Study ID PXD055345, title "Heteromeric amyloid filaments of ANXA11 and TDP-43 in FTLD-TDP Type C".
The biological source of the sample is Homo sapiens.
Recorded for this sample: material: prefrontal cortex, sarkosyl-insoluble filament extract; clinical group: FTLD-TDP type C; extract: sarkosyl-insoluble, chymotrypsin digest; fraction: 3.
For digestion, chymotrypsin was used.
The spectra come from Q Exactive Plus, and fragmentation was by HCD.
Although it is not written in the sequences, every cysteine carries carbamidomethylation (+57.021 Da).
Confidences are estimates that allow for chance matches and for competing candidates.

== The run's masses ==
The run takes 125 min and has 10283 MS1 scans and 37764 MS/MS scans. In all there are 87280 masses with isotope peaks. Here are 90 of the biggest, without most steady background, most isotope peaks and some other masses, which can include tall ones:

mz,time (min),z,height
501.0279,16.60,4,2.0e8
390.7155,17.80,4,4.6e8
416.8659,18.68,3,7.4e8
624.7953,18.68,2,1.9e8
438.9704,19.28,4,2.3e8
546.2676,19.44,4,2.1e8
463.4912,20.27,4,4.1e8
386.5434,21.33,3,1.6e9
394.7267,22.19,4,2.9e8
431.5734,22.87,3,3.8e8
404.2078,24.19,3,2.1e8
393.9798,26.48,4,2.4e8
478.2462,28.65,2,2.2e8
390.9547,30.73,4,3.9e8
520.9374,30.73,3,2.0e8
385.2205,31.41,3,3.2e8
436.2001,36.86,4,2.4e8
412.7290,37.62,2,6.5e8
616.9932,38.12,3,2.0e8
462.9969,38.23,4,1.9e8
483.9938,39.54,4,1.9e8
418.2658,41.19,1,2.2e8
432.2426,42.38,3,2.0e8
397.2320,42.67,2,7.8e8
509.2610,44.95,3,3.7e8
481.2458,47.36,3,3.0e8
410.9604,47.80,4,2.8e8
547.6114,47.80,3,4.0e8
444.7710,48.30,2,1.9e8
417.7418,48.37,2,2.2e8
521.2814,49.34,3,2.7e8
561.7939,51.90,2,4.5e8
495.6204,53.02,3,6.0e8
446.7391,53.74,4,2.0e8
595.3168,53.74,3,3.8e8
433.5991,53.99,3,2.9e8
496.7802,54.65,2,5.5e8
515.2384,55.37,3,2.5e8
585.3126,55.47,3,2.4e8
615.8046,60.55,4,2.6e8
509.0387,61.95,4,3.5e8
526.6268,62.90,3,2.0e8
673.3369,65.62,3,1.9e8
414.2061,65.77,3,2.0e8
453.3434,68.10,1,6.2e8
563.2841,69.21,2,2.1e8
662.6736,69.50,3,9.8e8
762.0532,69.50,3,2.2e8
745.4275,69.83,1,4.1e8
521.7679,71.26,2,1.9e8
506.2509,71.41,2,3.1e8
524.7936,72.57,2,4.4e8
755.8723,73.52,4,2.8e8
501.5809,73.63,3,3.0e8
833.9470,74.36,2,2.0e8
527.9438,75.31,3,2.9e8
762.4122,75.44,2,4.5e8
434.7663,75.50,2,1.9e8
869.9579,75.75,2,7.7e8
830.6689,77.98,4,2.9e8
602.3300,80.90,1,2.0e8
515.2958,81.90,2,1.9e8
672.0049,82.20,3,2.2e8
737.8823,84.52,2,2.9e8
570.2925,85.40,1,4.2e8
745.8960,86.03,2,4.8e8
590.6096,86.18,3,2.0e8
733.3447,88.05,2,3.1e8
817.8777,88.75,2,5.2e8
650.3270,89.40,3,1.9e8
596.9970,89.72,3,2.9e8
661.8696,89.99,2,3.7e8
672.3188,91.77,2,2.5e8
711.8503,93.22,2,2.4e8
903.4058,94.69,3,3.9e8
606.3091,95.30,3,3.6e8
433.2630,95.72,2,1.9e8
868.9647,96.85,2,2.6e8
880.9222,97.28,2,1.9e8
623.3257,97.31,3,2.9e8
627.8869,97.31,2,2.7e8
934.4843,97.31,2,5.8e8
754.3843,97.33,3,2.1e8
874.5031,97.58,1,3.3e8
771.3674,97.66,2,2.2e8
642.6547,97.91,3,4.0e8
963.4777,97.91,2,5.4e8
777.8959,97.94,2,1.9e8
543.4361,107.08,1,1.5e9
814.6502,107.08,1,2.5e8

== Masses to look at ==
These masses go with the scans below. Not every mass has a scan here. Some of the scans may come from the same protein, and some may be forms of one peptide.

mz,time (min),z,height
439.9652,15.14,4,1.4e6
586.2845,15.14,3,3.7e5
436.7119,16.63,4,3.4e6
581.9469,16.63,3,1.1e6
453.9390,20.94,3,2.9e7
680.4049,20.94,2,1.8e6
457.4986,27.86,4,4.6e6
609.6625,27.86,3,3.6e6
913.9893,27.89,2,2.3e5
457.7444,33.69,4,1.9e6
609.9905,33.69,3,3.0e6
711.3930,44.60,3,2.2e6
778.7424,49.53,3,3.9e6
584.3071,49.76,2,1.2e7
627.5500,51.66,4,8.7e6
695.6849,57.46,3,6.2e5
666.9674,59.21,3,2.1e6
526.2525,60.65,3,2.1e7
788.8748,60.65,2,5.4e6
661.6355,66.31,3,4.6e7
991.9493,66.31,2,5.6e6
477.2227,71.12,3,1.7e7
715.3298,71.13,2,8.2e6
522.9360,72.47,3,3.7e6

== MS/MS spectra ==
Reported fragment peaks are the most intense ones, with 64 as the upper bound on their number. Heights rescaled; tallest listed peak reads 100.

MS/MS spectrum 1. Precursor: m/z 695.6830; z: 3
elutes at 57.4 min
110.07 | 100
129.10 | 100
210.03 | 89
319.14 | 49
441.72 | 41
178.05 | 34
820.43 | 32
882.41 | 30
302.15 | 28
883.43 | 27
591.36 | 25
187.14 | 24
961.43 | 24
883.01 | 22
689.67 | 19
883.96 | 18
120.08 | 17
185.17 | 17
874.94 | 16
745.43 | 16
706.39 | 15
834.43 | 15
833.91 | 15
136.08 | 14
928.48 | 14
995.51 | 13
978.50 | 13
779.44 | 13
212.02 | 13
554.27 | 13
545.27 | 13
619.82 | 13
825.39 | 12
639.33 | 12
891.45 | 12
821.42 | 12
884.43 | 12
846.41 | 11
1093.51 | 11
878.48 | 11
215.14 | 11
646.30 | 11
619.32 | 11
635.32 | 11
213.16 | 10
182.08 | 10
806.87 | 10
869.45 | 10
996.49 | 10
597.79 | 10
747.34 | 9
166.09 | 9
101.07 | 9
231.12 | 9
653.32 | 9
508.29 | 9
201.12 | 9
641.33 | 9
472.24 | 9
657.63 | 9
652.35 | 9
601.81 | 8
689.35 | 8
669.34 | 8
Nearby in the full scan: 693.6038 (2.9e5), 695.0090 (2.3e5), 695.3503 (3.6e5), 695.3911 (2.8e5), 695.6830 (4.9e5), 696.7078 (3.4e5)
Potential peptides: {"IRTHMQDLKDVTNNVHY with an M+1 precursor": 0.99}
Ions assigned:
101.07 Q immonium
110.07 H immonium
136.08 Y immonium
182.08 y1
319.14 y2
441.72 b7^2+
472.24 internal DLKD
508.29 b4
545.27 y9^2+
601.81 y10^2+
619.82 b10^2+
639.33 b5
646.30 y5
669.34 b11^2+
689.35 parent-18^3+
689.67 parent-17^3+
747.34 y6
825.39 b14-17^2+
833.91 b14^2+
846.41 y7
874.94 b15-17^2+
882.41 b7
961.43 y8
995.51 b8

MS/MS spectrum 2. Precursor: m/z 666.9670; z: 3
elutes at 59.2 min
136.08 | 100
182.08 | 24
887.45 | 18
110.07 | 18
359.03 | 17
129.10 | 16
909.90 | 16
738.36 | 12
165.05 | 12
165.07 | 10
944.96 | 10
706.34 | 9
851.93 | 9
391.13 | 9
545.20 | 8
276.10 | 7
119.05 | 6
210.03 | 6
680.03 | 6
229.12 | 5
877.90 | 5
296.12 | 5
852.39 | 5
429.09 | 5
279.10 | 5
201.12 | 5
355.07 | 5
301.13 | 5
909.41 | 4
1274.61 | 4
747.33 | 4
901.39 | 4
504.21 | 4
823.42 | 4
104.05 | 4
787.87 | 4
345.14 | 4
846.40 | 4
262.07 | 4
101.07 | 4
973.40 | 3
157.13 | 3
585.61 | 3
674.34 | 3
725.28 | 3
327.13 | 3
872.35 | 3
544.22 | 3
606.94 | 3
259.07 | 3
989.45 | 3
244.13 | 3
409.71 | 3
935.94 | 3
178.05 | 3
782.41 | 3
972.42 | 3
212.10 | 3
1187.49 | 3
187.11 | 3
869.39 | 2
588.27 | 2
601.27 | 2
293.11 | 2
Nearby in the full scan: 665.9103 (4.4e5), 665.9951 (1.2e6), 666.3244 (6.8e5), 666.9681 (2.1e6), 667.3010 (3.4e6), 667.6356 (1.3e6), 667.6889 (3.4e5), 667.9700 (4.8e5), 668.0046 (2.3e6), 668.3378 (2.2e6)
Potential peptides: {"M(ox)QDLKDVTNNVHYENY": 0.99}
Ions assigned:
101.07 Q immonium
104.05 M immonium
110.07 H immonium
136.08 Y immonium
182.08 y1
201.12 internal VT
212.10 b2-64
229.12 internal DL
244.13 internal KD
259.07 b2-17
276.10 b2
279.10 y2-17
293.11 internal YE
296.12 y2
301.13 internal HY
327.13 b3-64
391.13 b3
504.21 b4
544.22 internal HYEN
588.27 b10^2+
706.34 b12^2+
725.28 y5
747.33 b6
782.41 b7-64
787.87 b13^2+
846.40 b7
852.39 b14^2+
909.41 b15^2+
1274.61 b11

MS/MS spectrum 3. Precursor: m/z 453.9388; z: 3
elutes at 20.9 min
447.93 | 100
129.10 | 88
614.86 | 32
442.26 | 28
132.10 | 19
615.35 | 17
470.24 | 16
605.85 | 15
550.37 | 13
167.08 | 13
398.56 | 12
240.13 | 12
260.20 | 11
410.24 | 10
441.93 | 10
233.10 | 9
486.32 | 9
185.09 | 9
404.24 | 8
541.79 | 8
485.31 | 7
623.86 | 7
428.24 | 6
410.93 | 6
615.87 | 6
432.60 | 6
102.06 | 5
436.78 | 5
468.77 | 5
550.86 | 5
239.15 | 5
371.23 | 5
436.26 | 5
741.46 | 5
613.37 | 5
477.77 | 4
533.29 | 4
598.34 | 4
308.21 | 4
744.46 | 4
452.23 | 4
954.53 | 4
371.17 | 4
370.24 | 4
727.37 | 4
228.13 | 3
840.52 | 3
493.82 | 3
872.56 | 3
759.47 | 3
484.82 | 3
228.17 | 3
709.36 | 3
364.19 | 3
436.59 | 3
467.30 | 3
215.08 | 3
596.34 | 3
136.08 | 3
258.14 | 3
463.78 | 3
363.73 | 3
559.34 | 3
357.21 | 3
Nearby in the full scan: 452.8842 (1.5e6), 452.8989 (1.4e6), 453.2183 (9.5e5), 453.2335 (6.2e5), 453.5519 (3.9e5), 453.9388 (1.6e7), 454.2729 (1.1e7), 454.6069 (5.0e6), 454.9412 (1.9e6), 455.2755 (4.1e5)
Potential peptides: {"EMKVKEKVQKL": 0.99}
Ions assigned:
102.06 a1
132.10 y1
228.13 internal VQ
228.17 internal KV
233.10 a2
240.13 internal KE-18
258.14 internal KE
260.20 y2
308.21 y5^2+
357.21 internal VKE
363.73 y6-18^2+
364.19 b6-18^2+
370.24 y3-18
371.17 b3-18
371.23 y3-17
410.93 y10^3+
428.24 b7-18^2+
436.78 y7^2+
447.93 parent-18^3+
470.24 b4-18
486.32 y8^2+
550.37 y9^2+
598.34 b5-18
605.85 b10-18^2+
614.86 b10^2+
744.46 y6
872.56 y7

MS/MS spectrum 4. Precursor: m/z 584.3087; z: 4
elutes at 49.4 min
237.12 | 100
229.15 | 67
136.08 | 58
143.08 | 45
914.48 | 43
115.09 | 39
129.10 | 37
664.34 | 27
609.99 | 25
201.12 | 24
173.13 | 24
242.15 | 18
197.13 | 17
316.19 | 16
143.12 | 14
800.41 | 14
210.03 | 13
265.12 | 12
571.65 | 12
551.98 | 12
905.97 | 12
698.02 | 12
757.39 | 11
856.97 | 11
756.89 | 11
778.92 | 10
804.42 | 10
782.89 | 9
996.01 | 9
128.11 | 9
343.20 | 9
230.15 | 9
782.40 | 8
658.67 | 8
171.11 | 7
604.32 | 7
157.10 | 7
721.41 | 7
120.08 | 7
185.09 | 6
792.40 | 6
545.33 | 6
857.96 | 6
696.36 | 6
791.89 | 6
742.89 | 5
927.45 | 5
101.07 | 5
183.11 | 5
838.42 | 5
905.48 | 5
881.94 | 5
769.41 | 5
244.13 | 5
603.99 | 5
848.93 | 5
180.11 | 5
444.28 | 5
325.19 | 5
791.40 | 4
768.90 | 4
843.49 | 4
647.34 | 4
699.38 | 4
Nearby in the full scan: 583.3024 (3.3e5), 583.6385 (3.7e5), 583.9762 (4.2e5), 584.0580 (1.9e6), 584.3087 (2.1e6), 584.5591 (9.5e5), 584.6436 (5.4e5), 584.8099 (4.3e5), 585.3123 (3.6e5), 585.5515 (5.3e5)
Potential peptides: {"AAVTYN(deam)GVDNNKNKGQLTKSPL with an M+1 precursor": 0.90}
Ions assigned:
101.07 Q immonium
115.09 a2
129.10 internal GV-28
136.08 Y immonium
143.08 b2
143.12 internal AV-28
157.10 internal GV
171.11 internal AV
173.13 internal VT-28
183.11 internal VT-18
185.09 internal SP
201.12 internal VT
229.15 y2
237.12 internal TY-28
242.15 b3
265.12 internal TY
316.19 y3
325.19 b4-18
343.20 b4
444.28 y4
545.33 y5
571.65 y16^3+
609.99 y17^3+
664.34 y18^3+
698.02 y19^3+
721.41 y13^2+
778.92 y14^2+
843.49 y8
856.97 y16^2+
905.48 y17-18^2+
905.97 y17-17^2+
914.48 y17^2+
996.01 y18^2+

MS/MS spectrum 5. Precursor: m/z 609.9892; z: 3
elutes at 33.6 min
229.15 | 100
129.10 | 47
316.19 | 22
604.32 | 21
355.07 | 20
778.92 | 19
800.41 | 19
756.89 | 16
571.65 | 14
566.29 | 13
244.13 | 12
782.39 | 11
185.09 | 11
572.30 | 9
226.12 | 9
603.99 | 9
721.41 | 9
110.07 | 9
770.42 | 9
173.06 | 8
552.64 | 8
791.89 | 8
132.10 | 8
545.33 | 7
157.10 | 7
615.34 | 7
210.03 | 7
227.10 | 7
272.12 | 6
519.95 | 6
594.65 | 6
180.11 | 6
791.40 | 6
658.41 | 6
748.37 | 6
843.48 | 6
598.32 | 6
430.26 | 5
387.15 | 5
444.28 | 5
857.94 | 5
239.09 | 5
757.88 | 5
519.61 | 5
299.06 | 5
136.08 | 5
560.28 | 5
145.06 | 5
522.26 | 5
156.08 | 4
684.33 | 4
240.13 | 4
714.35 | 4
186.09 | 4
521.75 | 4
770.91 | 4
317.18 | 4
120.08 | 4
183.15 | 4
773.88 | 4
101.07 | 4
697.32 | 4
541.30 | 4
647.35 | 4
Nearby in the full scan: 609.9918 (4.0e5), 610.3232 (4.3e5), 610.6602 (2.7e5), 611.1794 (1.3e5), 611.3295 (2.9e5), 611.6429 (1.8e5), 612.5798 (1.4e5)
Potential peptides: {"N(deam)GVDNNKNKGQLTKSPL": 0.98}
Ions assigned:
101.07 Q immonium
129.10 internal GV-28
132.10 y1
145.06 a2
157.10 internal GV
173.06 b2
185.09 internal SP
186.09 internal GQ
229.15 y2
244.13 a3
272.12 b3
316.19 y3
317.18 internal TKS
387.15 b4
430.26 internal LTKS
444.28 y4
519.61 y14^3+
519.95 y14^3+ isotope
521.75 b10^2+
545.33 y5
552.64 y15^3+
571.65 y16^3+
603.99 parent-18^3+
604.32 parent-17^3+
658.41 y6
684.33 b13-17^2+
721.41 y13^2+
748.37 b14-17^2+
756.89 b14^2+
770.42 y14-17^2+
778.92 y14^2+
791.40 b15-18^2+
791.89 b15-17^2+
800.41 b15^2+
843.48 y8

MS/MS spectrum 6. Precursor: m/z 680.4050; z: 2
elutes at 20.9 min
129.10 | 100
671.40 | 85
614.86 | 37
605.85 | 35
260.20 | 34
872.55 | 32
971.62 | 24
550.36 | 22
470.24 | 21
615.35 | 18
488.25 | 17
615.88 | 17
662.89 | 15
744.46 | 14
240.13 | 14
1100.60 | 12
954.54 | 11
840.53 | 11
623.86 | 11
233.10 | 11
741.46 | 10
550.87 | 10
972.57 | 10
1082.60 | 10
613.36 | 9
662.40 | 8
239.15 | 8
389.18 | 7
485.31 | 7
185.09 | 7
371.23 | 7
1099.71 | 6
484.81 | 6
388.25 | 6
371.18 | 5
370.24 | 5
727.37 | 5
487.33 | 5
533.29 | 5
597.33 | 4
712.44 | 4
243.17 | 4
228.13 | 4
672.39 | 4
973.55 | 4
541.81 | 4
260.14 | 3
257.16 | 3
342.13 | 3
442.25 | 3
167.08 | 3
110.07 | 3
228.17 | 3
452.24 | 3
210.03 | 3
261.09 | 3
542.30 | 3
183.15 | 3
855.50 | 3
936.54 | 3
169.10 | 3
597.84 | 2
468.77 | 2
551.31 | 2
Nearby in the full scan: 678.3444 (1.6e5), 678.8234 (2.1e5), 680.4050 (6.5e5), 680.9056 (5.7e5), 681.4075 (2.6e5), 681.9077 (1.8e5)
Same neutral mass as scan 3, at another charge and at about the same time. Shared peaks include scan 3's b10^2+, y2, y6, y7 and y9^2+.
Potential peptides: {"EMKVKEKVQKL": 0.99}
Ions assigned:
228.13 internal VQ
228.17 internal KV
233.10 a2
243.17 y2-17
257.16 internal QK
260.14 internal MK
260.20 y2
261.09 b2
370.24 y3-18
371.18 b3-18
388.25 y3
389.18 b3
470.24 b4-18
487.33 y4
488.25 b4
541.81 b9-18^2+
550.36 y9^2+
605.85 b10-18^2+
614.86 b10^2+
615.88 y10^2+
671.40 parent-18^2+
744.46 y6
872.55 y7
954.54 b8-18
971.62 y8
1082.60 b9-18
1099.71 y9

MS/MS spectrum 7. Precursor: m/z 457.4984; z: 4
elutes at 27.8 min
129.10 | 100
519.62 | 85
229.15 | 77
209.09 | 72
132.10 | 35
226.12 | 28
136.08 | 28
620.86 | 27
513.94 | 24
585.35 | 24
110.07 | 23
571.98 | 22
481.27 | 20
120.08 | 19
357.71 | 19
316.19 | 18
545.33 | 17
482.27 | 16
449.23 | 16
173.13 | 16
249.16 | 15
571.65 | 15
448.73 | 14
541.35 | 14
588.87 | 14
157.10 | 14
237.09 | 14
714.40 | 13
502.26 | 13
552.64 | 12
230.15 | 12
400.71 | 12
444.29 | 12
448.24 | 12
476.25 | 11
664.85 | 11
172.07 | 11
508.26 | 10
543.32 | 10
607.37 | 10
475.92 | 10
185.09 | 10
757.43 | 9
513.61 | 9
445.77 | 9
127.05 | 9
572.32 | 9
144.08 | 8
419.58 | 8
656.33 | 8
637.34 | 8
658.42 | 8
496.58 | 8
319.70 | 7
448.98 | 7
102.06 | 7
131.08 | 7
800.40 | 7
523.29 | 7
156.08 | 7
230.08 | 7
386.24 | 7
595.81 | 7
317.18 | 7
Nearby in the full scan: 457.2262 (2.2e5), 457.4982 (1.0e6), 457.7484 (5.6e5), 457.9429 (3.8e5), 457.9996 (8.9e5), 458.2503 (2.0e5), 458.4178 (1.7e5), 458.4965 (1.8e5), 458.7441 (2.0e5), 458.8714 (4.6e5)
Relative to scan 5, this peptide measures about 0.98 Da lighter. Recurring here: that scan's y2, y3, y4, y5, y6, y14^3+, y15^3+ and y16^3+. Moved by the same mass: scan 5's b2 to 172.07.
Potential peptides: {"NGVDNNKNKGQLTKSPL": 0.99}
Ions assigned:
132.10 y1
144.08 a2
172.07 b2
229.15 y2
316.19 y3
444.29 y4
481.27 y13^3+
519.62 y14^3+
543.32 y10^2+
545.33 y5
552.64 y15^3+
571.65 y16^3+
571.98 y16^3+ isotope
607.37 y11^2+
658.42 y6

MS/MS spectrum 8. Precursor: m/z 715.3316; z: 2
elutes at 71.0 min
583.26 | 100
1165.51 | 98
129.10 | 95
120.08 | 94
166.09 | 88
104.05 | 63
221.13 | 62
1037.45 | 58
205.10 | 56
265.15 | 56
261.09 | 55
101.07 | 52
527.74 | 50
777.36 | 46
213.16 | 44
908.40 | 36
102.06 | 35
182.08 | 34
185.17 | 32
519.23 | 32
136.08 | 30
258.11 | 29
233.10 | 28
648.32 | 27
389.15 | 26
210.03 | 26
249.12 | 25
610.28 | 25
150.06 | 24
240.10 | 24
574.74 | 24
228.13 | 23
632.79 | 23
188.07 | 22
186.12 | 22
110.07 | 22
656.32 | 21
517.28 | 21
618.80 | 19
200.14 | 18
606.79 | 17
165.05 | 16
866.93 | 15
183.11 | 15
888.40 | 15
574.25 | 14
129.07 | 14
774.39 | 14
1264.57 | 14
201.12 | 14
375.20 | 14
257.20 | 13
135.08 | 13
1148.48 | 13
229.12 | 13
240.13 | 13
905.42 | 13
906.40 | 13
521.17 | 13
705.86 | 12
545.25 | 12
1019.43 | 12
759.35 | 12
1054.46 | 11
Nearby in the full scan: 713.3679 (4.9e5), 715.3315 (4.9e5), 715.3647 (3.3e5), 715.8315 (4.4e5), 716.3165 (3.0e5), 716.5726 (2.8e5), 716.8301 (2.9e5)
Potential peptides: {"KKMEMEMEQVF": 0.99}
Ions assigned:
101.07 Q immonium
102.06 E immonium
104.05 M immonium
120.08 F immonium
166.09 y1
200.14 internal QV-28
228.13 internal QV
233.10 internal ME-28
240.10 internal EQ-18
257.20 b2
258.11 internal EQ
261.09 internal ME
265.15 y2
375.20 y3-18
389.15 internal MEQ
517.28 b4
519.23 b8^2+
521.17 internal MEME
574.25 b9-18^2+
574.74 b9-17^2+
583.26 b9^2+
632.79 b10^2+
648.32 b5
759.35 b6-18
777.36 b6
908.40 b7
1019.43 b8-18
1037.45 b8
1148.48 b9-17
1165.51 b9
1264.57 b10

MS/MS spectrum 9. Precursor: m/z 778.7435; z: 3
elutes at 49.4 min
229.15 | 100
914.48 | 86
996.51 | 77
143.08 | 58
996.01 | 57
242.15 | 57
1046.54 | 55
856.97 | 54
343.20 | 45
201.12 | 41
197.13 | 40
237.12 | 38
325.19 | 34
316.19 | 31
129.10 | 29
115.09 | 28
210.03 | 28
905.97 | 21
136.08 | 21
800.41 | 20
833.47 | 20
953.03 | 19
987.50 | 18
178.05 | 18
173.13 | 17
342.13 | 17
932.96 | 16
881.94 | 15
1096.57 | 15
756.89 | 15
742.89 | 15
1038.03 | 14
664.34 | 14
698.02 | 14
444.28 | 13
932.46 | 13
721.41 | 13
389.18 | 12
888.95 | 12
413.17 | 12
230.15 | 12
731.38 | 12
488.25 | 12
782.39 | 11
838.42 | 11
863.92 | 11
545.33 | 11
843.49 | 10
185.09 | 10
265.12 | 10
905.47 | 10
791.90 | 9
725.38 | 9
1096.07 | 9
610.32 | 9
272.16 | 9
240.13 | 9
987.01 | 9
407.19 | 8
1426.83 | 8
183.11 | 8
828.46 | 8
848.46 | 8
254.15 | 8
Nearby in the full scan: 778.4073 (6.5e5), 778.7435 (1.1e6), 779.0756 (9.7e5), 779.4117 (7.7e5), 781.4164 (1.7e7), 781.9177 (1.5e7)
Potential peptides: {"AAVTYN(deam)GVDNNKNKGQLTKSPL with an M+1 precursor": 0.90}
Ions assigned:
115.09 a2
136.08 Y immonium
143.08 b2
173.13 internal VT-28
183.11 internal VT-18
185.09 internal SP
201.12 internal VT
229.15 y2
237.12 internal TY-28
242.15 b3
254.15 internal AVT-18
265.12 internal TY
272.16 internal AVT
316.19 y3
325.19 b4-18
343.20 b4
444.28 y4
488.25 b5-18
545.33 y5
698.02 y19^3+
721.41 y13^2+
828.46 y15^2+
843.49 y8
848.46 y16-17^2+
856.97 y16^2+
905.47 y17-18^2+
905.97 y17-17^2+
914.48 y17^2+
987.01 y18-18^2+
987.50 y18-17^2+
996.01 y18^2+
996.51 y18^2+ isotope
1038.03 y19-17^2+
1046.54 y19^2+
1096.07 y20^2+
1096.57 y20^2+ isotope

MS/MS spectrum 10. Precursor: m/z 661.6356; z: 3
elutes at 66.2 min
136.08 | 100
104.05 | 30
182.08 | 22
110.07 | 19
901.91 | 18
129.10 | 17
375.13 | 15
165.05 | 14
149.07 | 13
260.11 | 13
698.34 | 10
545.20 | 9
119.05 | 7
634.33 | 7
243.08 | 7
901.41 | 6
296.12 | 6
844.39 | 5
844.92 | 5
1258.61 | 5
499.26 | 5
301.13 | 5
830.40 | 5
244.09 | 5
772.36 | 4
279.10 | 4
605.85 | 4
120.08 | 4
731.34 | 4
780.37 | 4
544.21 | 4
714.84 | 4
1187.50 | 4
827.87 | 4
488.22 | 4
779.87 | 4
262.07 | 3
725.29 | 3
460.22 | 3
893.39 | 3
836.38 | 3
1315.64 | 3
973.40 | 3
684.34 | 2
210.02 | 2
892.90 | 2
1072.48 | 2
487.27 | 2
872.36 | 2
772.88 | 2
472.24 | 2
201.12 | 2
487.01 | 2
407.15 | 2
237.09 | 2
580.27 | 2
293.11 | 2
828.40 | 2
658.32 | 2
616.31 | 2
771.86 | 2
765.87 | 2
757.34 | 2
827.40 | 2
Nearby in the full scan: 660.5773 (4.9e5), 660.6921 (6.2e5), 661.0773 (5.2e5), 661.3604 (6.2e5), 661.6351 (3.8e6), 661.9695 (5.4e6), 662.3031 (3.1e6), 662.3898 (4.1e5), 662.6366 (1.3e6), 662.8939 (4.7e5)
Relative to scan 2, the neutral mass is about 15.99 Da lighter. Shared peaks include scan 2's y1, y2 and y5. Moved by the same mass: scan 2's b2 to 260.11, b3 to 375.13, b4 to 488.22, b6 to 731.34, b7 to 830.40.
Potential peptides: {"MQDLKDVTNNVHYENY": 0.99}
Ions assigned:
104.05 M immonium
110.07 H immonium
136.08 Y immonium
182.08 y1
201.12 internal VT
243.08 b2-17
244.09 internal QD
260.11 b2
279.10 y2-17
293.11 internal YE
296.12 y2
301.13 internal HY
375.13 b3
407.15 y3-18
460.22 a4
472.24 internal DLKD
488.22 b4
544.21 internal HYEN
580.27 b10^2+
616.31 b5
698.34 b12^2+
725.29 y5
731.34 b6
779.87 b13^2+
780.37 b13^2+ isotope
830.40 b7
844.39 b14^2+
892.90 b15-17^2+
901.41 b15^2+
1258.61 b11

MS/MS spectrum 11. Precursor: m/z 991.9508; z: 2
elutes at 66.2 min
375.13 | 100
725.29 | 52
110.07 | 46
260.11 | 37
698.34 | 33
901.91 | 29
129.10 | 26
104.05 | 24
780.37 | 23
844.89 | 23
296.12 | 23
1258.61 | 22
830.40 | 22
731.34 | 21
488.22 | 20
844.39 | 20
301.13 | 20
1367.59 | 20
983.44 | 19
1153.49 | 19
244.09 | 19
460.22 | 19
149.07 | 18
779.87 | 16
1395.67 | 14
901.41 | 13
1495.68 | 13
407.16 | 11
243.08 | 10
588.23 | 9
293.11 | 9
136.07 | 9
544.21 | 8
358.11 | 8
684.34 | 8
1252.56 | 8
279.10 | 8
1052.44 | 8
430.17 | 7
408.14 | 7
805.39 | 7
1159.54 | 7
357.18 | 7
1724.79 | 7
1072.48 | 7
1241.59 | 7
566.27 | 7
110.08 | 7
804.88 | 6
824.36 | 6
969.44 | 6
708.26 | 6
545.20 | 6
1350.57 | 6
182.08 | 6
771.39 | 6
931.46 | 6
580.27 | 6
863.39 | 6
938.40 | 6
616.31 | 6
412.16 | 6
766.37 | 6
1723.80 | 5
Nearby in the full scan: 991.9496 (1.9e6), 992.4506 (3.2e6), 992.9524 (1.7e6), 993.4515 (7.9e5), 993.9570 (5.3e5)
Same neutral mass as scan 10, at another charge and at about the same time. Recurring here: that scan's b11, b12^2+, b13^2+, b14^2+, b15^2+, y1, y2 and y5.
Potential peptides: {"MQDLKDVTNNVHYENY": 0.99}
Ions assigned:
104.05 M immonium
110.07 H immonium
136.07 Y immonium
182.08 y1
243.08 b2-17
244.09 internal QD
260.11 b2
279.10 y2-17
293.11 internal YE
296.12 y2
301.13 internal HY
357.18 internal QDL
358.11 b3-17
375.13 b3
407.16 y3-18
408.14 y3-17
412.16 internal HYE-18
430.17 internal HYE
460.22 a4
488.22 b4
544.21 internal HYEN
580.27 b10^2+
588.23 y4
616.31 b5
698.34 b12^2+
708.26 y5-17
725.29 y5
731.34 b6
779.87 b13^2+
780.37 b13^2+ isotope
804.88 y13^2+
805.39 y13^2+ isotope
824.36 y6
830.40 b7
844.39 b14^2+
844.89 b14^2+ isotope
901.41 b15^2+
931.46 b8
938.40 y7
983.44 parent-17^2+
1052.44 y8
1153.49 y9
1159.54 b10
1241.59 b11-17
1252.56 y10
1258.61 b11
1350.57 y11-17
1367.59 y11
1395.67 b12
1495.68 y12
1723.80 y14
1724.79 y14 isotope

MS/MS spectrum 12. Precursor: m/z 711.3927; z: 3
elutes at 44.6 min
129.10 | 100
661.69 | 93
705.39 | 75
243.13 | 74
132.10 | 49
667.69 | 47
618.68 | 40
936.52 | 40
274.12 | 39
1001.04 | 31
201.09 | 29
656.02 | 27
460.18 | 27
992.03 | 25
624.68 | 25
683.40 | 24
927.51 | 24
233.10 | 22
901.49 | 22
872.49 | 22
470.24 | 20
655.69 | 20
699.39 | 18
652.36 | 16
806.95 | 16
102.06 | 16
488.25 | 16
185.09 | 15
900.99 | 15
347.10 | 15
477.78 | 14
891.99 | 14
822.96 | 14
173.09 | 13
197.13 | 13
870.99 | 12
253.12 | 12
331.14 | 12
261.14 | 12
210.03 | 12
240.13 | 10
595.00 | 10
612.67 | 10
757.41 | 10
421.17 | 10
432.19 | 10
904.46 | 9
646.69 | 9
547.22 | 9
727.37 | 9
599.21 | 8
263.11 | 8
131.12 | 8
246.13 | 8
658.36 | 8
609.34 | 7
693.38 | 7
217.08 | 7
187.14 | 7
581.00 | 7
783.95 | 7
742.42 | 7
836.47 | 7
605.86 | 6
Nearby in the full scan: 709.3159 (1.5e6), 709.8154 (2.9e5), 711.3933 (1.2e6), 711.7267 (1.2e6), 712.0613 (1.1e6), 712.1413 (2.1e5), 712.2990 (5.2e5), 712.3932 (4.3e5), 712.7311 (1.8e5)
Against scan 3, the neutral mass is about 772.36 Da heavier. Recurring here: scan 3's y1. Moved by the same mass, divided by the ion's charge: scan 3's b10^2+ to 1001.04 (b17^2+ here), y7^2+ to 822.96 (y14^2+ here), y8^2+ to 872.49 (y15^2+ here).
Potential peptides: {"EMKVKEKVQKLKDSEAEL": 0.90}
Ions assigned:
102.06 a1
132.10 y1
233.10 a2
243.13 y2-18
261.14 y2
470.24 b4-18
477.78 b8-18^2+
488.25 b4
605.86 b10-18^2+
705.39 parent-18^3+
727.37 b6-18
783.95 b13-18^2+
822.96 y14^2+
836.47 b14^2+
872.49 y15^2+
891.99 b15-18^2+
900.99 b15^2+
904.46 y8
927.51 b16-18^2+
936.52 b16^2+
992.03 b17-18^2+
1001.04 b17^2+

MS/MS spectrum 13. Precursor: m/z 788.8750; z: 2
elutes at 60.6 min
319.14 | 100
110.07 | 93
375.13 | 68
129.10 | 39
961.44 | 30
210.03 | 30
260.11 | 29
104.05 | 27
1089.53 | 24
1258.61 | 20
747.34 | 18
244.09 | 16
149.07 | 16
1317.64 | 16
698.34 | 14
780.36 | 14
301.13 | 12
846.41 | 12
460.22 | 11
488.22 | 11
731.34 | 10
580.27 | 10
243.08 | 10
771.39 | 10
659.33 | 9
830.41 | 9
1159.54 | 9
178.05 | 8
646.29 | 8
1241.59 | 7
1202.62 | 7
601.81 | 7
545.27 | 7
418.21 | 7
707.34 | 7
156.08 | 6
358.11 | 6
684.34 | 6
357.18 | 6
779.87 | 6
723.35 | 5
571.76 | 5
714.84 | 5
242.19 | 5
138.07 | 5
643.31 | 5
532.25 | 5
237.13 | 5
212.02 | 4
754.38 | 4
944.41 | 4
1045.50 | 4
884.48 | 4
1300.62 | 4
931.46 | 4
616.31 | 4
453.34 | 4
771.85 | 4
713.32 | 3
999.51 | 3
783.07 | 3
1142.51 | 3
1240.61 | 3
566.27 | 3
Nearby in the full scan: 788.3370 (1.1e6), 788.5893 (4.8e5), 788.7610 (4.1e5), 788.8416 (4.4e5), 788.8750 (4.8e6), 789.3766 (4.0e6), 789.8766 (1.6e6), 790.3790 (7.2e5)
Relative to scan 10, the neutral mass is about 406.15 Da lighter. Shared peaks include that scan's b3, b4, b5, b6, b7, b10^2+, b11 and b12^2+. Shifted by that mass: scan 10's y5 to 319.14 (y2 here).
Potential peptides: {"MQDLKDVTNNVHY": 0.99}
Ions assigned:
104.05 M immonium
110.07 H immonium
237.13 internal VH
242.19 internal LK
243.08 b2-17
244.09 internal QD
260.11 b2
301.13 y2-18
319.14 y2
357.18 internal QDL
358.11 b3-17
375.13 b3
418.21 y3
460.22 a4
488.22 b4
532.25 y4
545.27 y9^2+
571.76 b10-17^2+
580.27 b10^2+
601.81 y10^2+
616.31 b5
646.29 y5
659.33 y11^2+
698.34 b12^2+
713.32 b6-18
714.84 y12-17^2+
723.35 y12^2+
731.34 b6
747.34 y6
779.87 parent-18^2+
780.36 parent-17^2+
830.41 b7
846.41 y7
931.46 b8
944.41 y8-17
961.44 y8
1045.50 b9
1089.53 y9
1142.51 b10-17
1159.54 b10
1202.62 y10
1240.61 b11-18
1241.59 b11-17
1258.61 b11
1300.62 y11-17
1317.64 y11

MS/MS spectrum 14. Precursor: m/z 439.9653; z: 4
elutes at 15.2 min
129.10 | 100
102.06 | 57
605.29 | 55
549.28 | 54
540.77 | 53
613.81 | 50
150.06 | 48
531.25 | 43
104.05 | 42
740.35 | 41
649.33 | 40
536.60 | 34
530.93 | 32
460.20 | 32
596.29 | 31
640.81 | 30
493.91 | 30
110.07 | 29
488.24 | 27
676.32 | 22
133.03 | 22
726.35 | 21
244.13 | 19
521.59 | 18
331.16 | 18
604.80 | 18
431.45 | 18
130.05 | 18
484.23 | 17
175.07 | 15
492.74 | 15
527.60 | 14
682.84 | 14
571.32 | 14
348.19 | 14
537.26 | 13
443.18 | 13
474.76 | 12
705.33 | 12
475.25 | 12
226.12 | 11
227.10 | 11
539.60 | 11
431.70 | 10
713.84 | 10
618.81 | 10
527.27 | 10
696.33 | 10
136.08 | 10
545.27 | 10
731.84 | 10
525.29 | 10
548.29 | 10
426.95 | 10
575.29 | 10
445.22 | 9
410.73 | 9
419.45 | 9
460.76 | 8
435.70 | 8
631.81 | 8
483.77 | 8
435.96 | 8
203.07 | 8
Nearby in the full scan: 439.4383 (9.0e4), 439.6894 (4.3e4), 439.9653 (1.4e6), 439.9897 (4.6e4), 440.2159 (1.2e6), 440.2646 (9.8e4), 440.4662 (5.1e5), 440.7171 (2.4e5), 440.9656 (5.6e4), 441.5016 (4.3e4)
Potential peptides: {"KDSEAELQRRHEQM": 0.99}
Ions assigned:
102.06 E immonium
104.05 M immonium
110.07 H immonium
150.06 y1
175.07 internal DS-28
203.07 internal DS
226.12 b2-18
227.10 b2-17
244.13 b2
331.16 b3
435.70 parent-17^4+
435.96 parent-17^4+ isotope
443.18 b4-17
460.20 b4
484.23 y7-17^2+
492.74 y7^2+
493.91 b12^3+
536.60 b13^3+
540.77 y8-17^2+
549.28 y8^2+
604.80 y9-18^2+
605.29 y9-17^2+
613.81 y9^2+
640.81 y10-17^2+
649.33 y10^2+
705.33 y11-17^2+
713.84 y11^2+

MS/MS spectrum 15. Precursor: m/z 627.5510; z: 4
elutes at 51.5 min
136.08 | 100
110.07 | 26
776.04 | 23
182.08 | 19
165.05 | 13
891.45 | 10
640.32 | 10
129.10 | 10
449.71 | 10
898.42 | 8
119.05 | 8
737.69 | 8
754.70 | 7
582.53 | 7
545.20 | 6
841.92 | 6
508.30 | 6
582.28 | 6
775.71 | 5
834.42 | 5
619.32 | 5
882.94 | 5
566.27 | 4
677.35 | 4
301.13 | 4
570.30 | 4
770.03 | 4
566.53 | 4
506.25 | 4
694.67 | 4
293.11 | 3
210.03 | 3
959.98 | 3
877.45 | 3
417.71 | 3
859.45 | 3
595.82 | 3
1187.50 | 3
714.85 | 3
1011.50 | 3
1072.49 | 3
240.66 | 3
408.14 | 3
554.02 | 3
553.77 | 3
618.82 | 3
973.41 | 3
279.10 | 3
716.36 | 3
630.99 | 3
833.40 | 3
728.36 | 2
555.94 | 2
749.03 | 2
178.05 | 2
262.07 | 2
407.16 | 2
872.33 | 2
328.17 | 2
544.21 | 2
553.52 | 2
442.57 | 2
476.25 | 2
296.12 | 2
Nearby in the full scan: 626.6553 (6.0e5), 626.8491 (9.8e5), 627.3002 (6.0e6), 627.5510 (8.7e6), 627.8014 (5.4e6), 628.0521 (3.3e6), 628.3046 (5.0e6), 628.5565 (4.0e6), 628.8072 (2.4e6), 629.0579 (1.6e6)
Potential peptides: {"IRTHM(ox)QDLKDVTNNVHYENY with an M+1 precursor": 0.99}
Ions assigned:
110.07 H immonium
136.08 Y immonium
182.08 y1
279.10 y2-17
293.11 internal YE
296.12 y2
301.13 internal HY
328.17 b5^2+
407.16 y3-18
408.14 y3-17
449.71 b7^2+
506.25 b8^2+
508.30 b4
544.21 internal HYEN
570.30 b9^2+
618.82 b10-18^2+
619.32 b10-18^2+ isotope
640.32 b16^3+
677.35 b11^2+
694.67 b17^3+
737.69 b18^3+
775.71 b19^3+
833.40 b14-17^2+
834.42 b7-64
841.92 b14^2+
882.94 b15-17^2+
891.45 b15^2+
898.42 b7
959.98 b16^2+
1011.50 b8

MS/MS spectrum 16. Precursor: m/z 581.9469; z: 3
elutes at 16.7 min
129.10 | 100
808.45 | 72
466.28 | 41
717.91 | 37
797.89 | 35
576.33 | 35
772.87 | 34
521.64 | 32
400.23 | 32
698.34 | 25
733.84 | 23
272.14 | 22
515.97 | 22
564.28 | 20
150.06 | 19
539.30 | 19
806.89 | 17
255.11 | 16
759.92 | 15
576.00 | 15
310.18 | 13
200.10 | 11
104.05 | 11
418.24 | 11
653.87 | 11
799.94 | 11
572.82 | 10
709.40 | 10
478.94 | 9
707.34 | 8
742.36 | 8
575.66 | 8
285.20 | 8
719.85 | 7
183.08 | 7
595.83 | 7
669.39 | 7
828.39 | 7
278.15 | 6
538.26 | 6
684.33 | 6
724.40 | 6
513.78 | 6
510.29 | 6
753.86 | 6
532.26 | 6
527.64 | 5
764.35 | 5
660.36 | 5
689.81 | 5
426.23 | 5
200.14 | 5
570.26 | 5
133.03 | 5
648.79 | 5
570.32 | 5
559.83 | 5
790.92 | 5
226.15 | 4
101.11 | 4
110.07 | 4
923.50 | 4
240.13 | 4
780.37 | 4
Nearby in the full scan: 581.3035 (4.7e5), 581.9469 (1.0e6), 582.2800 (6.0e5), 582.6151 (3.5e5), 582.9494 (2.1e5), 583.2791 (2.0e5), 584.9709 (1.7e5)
Potential peptides: {"AQMEEERREHVAKM": 0.99}
Ions assigned:
101.11 K immonium
104.05 M immonium
110.07 H immonium
150.06 y1
183.08 b2-17
200.10 b2
278.15 y2
513.78 y8^2+
648.79 b10^2+
689.81 b11-17^2+
707.34 y11^2+
733.84 b12^2+
764.35 y12-17^2+
772.87 y12^2+
797.89 b13^2+
828.39 y13-17^2+

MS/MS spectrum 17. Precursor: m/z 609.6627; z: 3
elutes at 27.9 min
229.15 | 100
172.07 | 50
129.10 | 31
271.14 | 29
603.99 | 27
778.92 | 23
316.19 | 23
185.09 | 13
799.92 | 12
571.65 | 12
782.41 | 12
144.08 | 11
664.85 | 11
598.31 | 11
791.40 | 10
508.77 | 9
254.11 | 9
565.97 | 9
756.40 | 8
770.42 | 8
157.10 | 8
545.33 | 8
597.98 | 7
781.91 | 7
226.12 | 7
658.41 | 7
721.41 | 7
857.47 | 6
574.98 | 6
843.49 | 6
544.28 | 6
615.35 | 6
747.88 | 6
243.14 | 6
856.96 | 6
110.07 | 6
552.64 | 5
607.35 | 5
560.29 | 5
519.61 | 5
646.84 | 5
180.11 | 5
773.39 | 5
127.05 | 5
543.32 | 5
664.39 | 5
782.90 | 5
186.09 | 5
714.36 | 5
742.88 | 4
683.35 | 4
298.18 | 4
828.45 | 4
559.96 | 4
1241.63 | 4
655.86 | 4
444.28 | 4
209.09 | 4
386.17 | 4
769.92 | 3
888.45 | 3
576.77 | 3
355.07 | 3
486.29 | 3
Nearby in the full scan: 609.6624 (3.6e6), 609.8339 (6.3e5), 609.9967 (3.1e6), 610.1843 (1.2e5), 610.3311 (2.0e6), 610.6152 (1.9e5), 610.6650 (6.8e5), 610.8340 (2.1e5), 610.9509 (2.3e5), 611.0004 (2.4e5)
Same neutral mass as scan 7, in a different charge state and at about the same time. Recurring here: that scan's y3, y4, y5, y6, y10^2+, y14^3+, y15^3+ and y16^3+.
Potential peptides: {"NGVDNNKNKGQLTKSPL": 0.99}
Ions assigned:
129.10 internal GV-28
144.08 a2
157.10 internal GV
172.07 b2
185.09 internal SP
186.09 internal GQ
229.15 y2
243.14 a3
254.11 b3-17
271.14 b3
298.18 y3-18
316.19 y3
386.17 b4
444.28 y4
486.29 y9^2+
519.61 y14^3+
543.32 y10^2+
545.33 y5
552.64 y15^3+
571.65 y16^3+
576.77 b11-17^2+
603.99 parent-17^3+
658.41 y6
664.39 y12^2+
683.35 b13-18^2+
721.41 y13^2+
747.88 b14-17^2+
756.40 b14^2+
769.92 y14-18^2+
770.42 y14-17^2+
778.92 y14^2+
791.40 b15-17^2+
799.92 b15^2+
828.45 y15^2+
843.49 y8
856.96 y16^2+

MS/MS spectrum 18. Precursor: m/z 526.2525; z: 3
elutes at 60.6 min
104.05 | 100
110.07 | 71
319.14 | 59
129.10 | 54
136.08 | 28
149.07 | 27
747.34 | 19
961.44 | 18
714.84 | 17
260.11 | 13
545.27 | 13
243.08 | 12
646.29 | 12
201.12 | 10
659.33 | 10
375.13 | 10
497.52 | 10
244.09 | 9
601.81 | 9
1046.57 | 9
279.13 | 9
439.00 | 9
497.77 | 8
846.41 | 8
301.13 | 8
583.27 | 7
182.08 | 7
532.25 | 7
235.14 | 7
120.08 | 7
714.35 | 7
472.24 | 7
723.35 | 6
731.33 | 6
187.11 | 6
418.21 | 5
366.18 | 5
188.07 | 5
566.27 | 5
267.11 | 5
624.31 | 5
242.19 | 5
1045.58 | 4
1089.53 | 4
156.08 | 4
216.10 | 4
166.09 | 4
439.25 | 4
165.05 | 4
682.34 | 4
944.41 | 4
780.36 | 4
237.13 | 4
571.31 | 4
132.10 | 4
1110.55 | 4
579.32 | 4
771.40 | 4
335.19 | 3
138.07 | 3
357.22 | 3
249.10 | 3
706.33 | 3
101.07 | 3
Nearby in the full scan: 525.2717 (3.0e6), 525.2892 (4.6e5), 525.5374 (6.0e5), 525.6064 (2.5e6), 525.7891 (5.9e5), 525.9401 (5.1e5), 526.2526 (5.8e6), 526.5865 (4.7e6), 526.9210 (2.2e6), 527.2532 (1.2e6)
Same neutral mass as scan 13, in a different charge state and at about the same time. Shared peaks include scan 13's y6, y7, y8, y9, y9^2+, y10^2+, y11^2+ and y12^2+.
Potential peptides: {"MQDLKDVTNNVHY": 0.99}
Ions assigned:
101.07 Q immonium
104.05 M immonium
110.07 H immonium
136.08 Y immonium
182.08 y1
201.12 internal VT
216.10 internal TN
237.13 internal VH
242.19 internal LK
243.08 b2-17
244.09 internal QD
260.11 b2
301.13 y2-18
319.14 y2
357.22 internal DLK
366.18 b6^2+
375.13 b3
418.21 y3
472.24 internal DLKD
532.25 y4
545.27 y9^2+
601.81 y10^2+
646.29 y5
659.33 y11^2+
714.35 y12-18^2+
714.84 y12-17^2+
723.35 y12^2+
731.33 b6
747.34 y6
846.41 y7
944.41 y8-17
961.44 y8
1089.53 y9

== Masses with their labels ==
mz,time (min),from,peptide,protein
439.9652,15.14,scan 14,KDSEAELQRRHEQM,SEPTIN7
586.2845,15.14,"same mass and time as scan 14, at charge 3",KDSEAELQRRHEQM,SEPTIN7
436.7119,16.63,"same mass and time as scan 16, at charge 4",AQMEEERREHVAKM,SEPTIN7
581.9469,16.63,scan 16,AQMEEERREHVAKM,SEPTIN7
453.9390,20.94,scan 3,EMKVKEKVQKL,SEPTIN7
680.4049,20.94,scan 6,EMKVKEKVQKL,SEPTIN7
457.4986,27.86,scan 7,NGVDNNKNKGQLTKSPL,SEPTIN7
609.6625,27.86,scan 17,NGVDNNKNKGQLTKSPL,SEPTIN7
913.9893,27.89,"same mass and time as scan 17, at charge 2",NGVDNNKNKGQLTKSPL,SEPTIN7
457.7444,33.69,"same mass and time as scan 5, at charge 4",N(deam)GVDNNKNKGQLTKSPL,SEPTIN7
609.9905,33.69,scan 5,N(deam)GVDNNKNKGQLTKSPL,SEPTIN7
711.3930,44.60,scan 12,EMKVKEKVQKLKDSEAEL,SEPTIN7
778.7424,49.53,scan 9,AAVTYN(deam)GVDNNKNKGQLTKSPL with an M+1 precursor,SEPTIN7
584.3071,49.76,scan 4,AAVTYN(deam)GVDNNKNKGQLTKSPL with an M+1 precursor,SEPTIN7
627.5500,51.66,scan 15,IRTHM(ox)QDLKDVTNNVHYENY with an M+1 precursor,SEPTIN7
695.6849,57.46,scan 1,IRTHMQDLKDVTNNVHY with an M+1 precursor,SEPTIN7
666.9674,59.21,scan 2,M(ox)QDLKDVTNNVHYENY,SEPTIN7
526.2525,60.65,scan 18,MQDLKDVTNNVHY,SEPTIN7
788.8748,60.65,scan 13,MQDLKDVTNNVHY,SEPTIN7
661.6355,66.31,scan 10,MQDLKDVTNNVHYENY,SEPTIN7
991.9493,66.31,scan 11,MQDLKDVTNNVHYENY,SEPTIN7
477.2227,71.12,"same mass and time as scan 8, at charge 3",KKMEMEMEQVF,SEPTIN7
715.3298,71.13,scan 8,KKMEMEMEQVF,SEPTIN7
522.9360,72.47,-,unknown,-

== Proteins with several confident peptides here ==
- Scans 1, 2, 3, 4, 5, 6, 7, 8, 9, 10, 11, 12, 13, 14, 15, 16, 17 and 18: 11 peptides of Septin-7 (SEPTIN7, Q16181). These scans cover residues 290-309 and 315-386 of its 437 residues.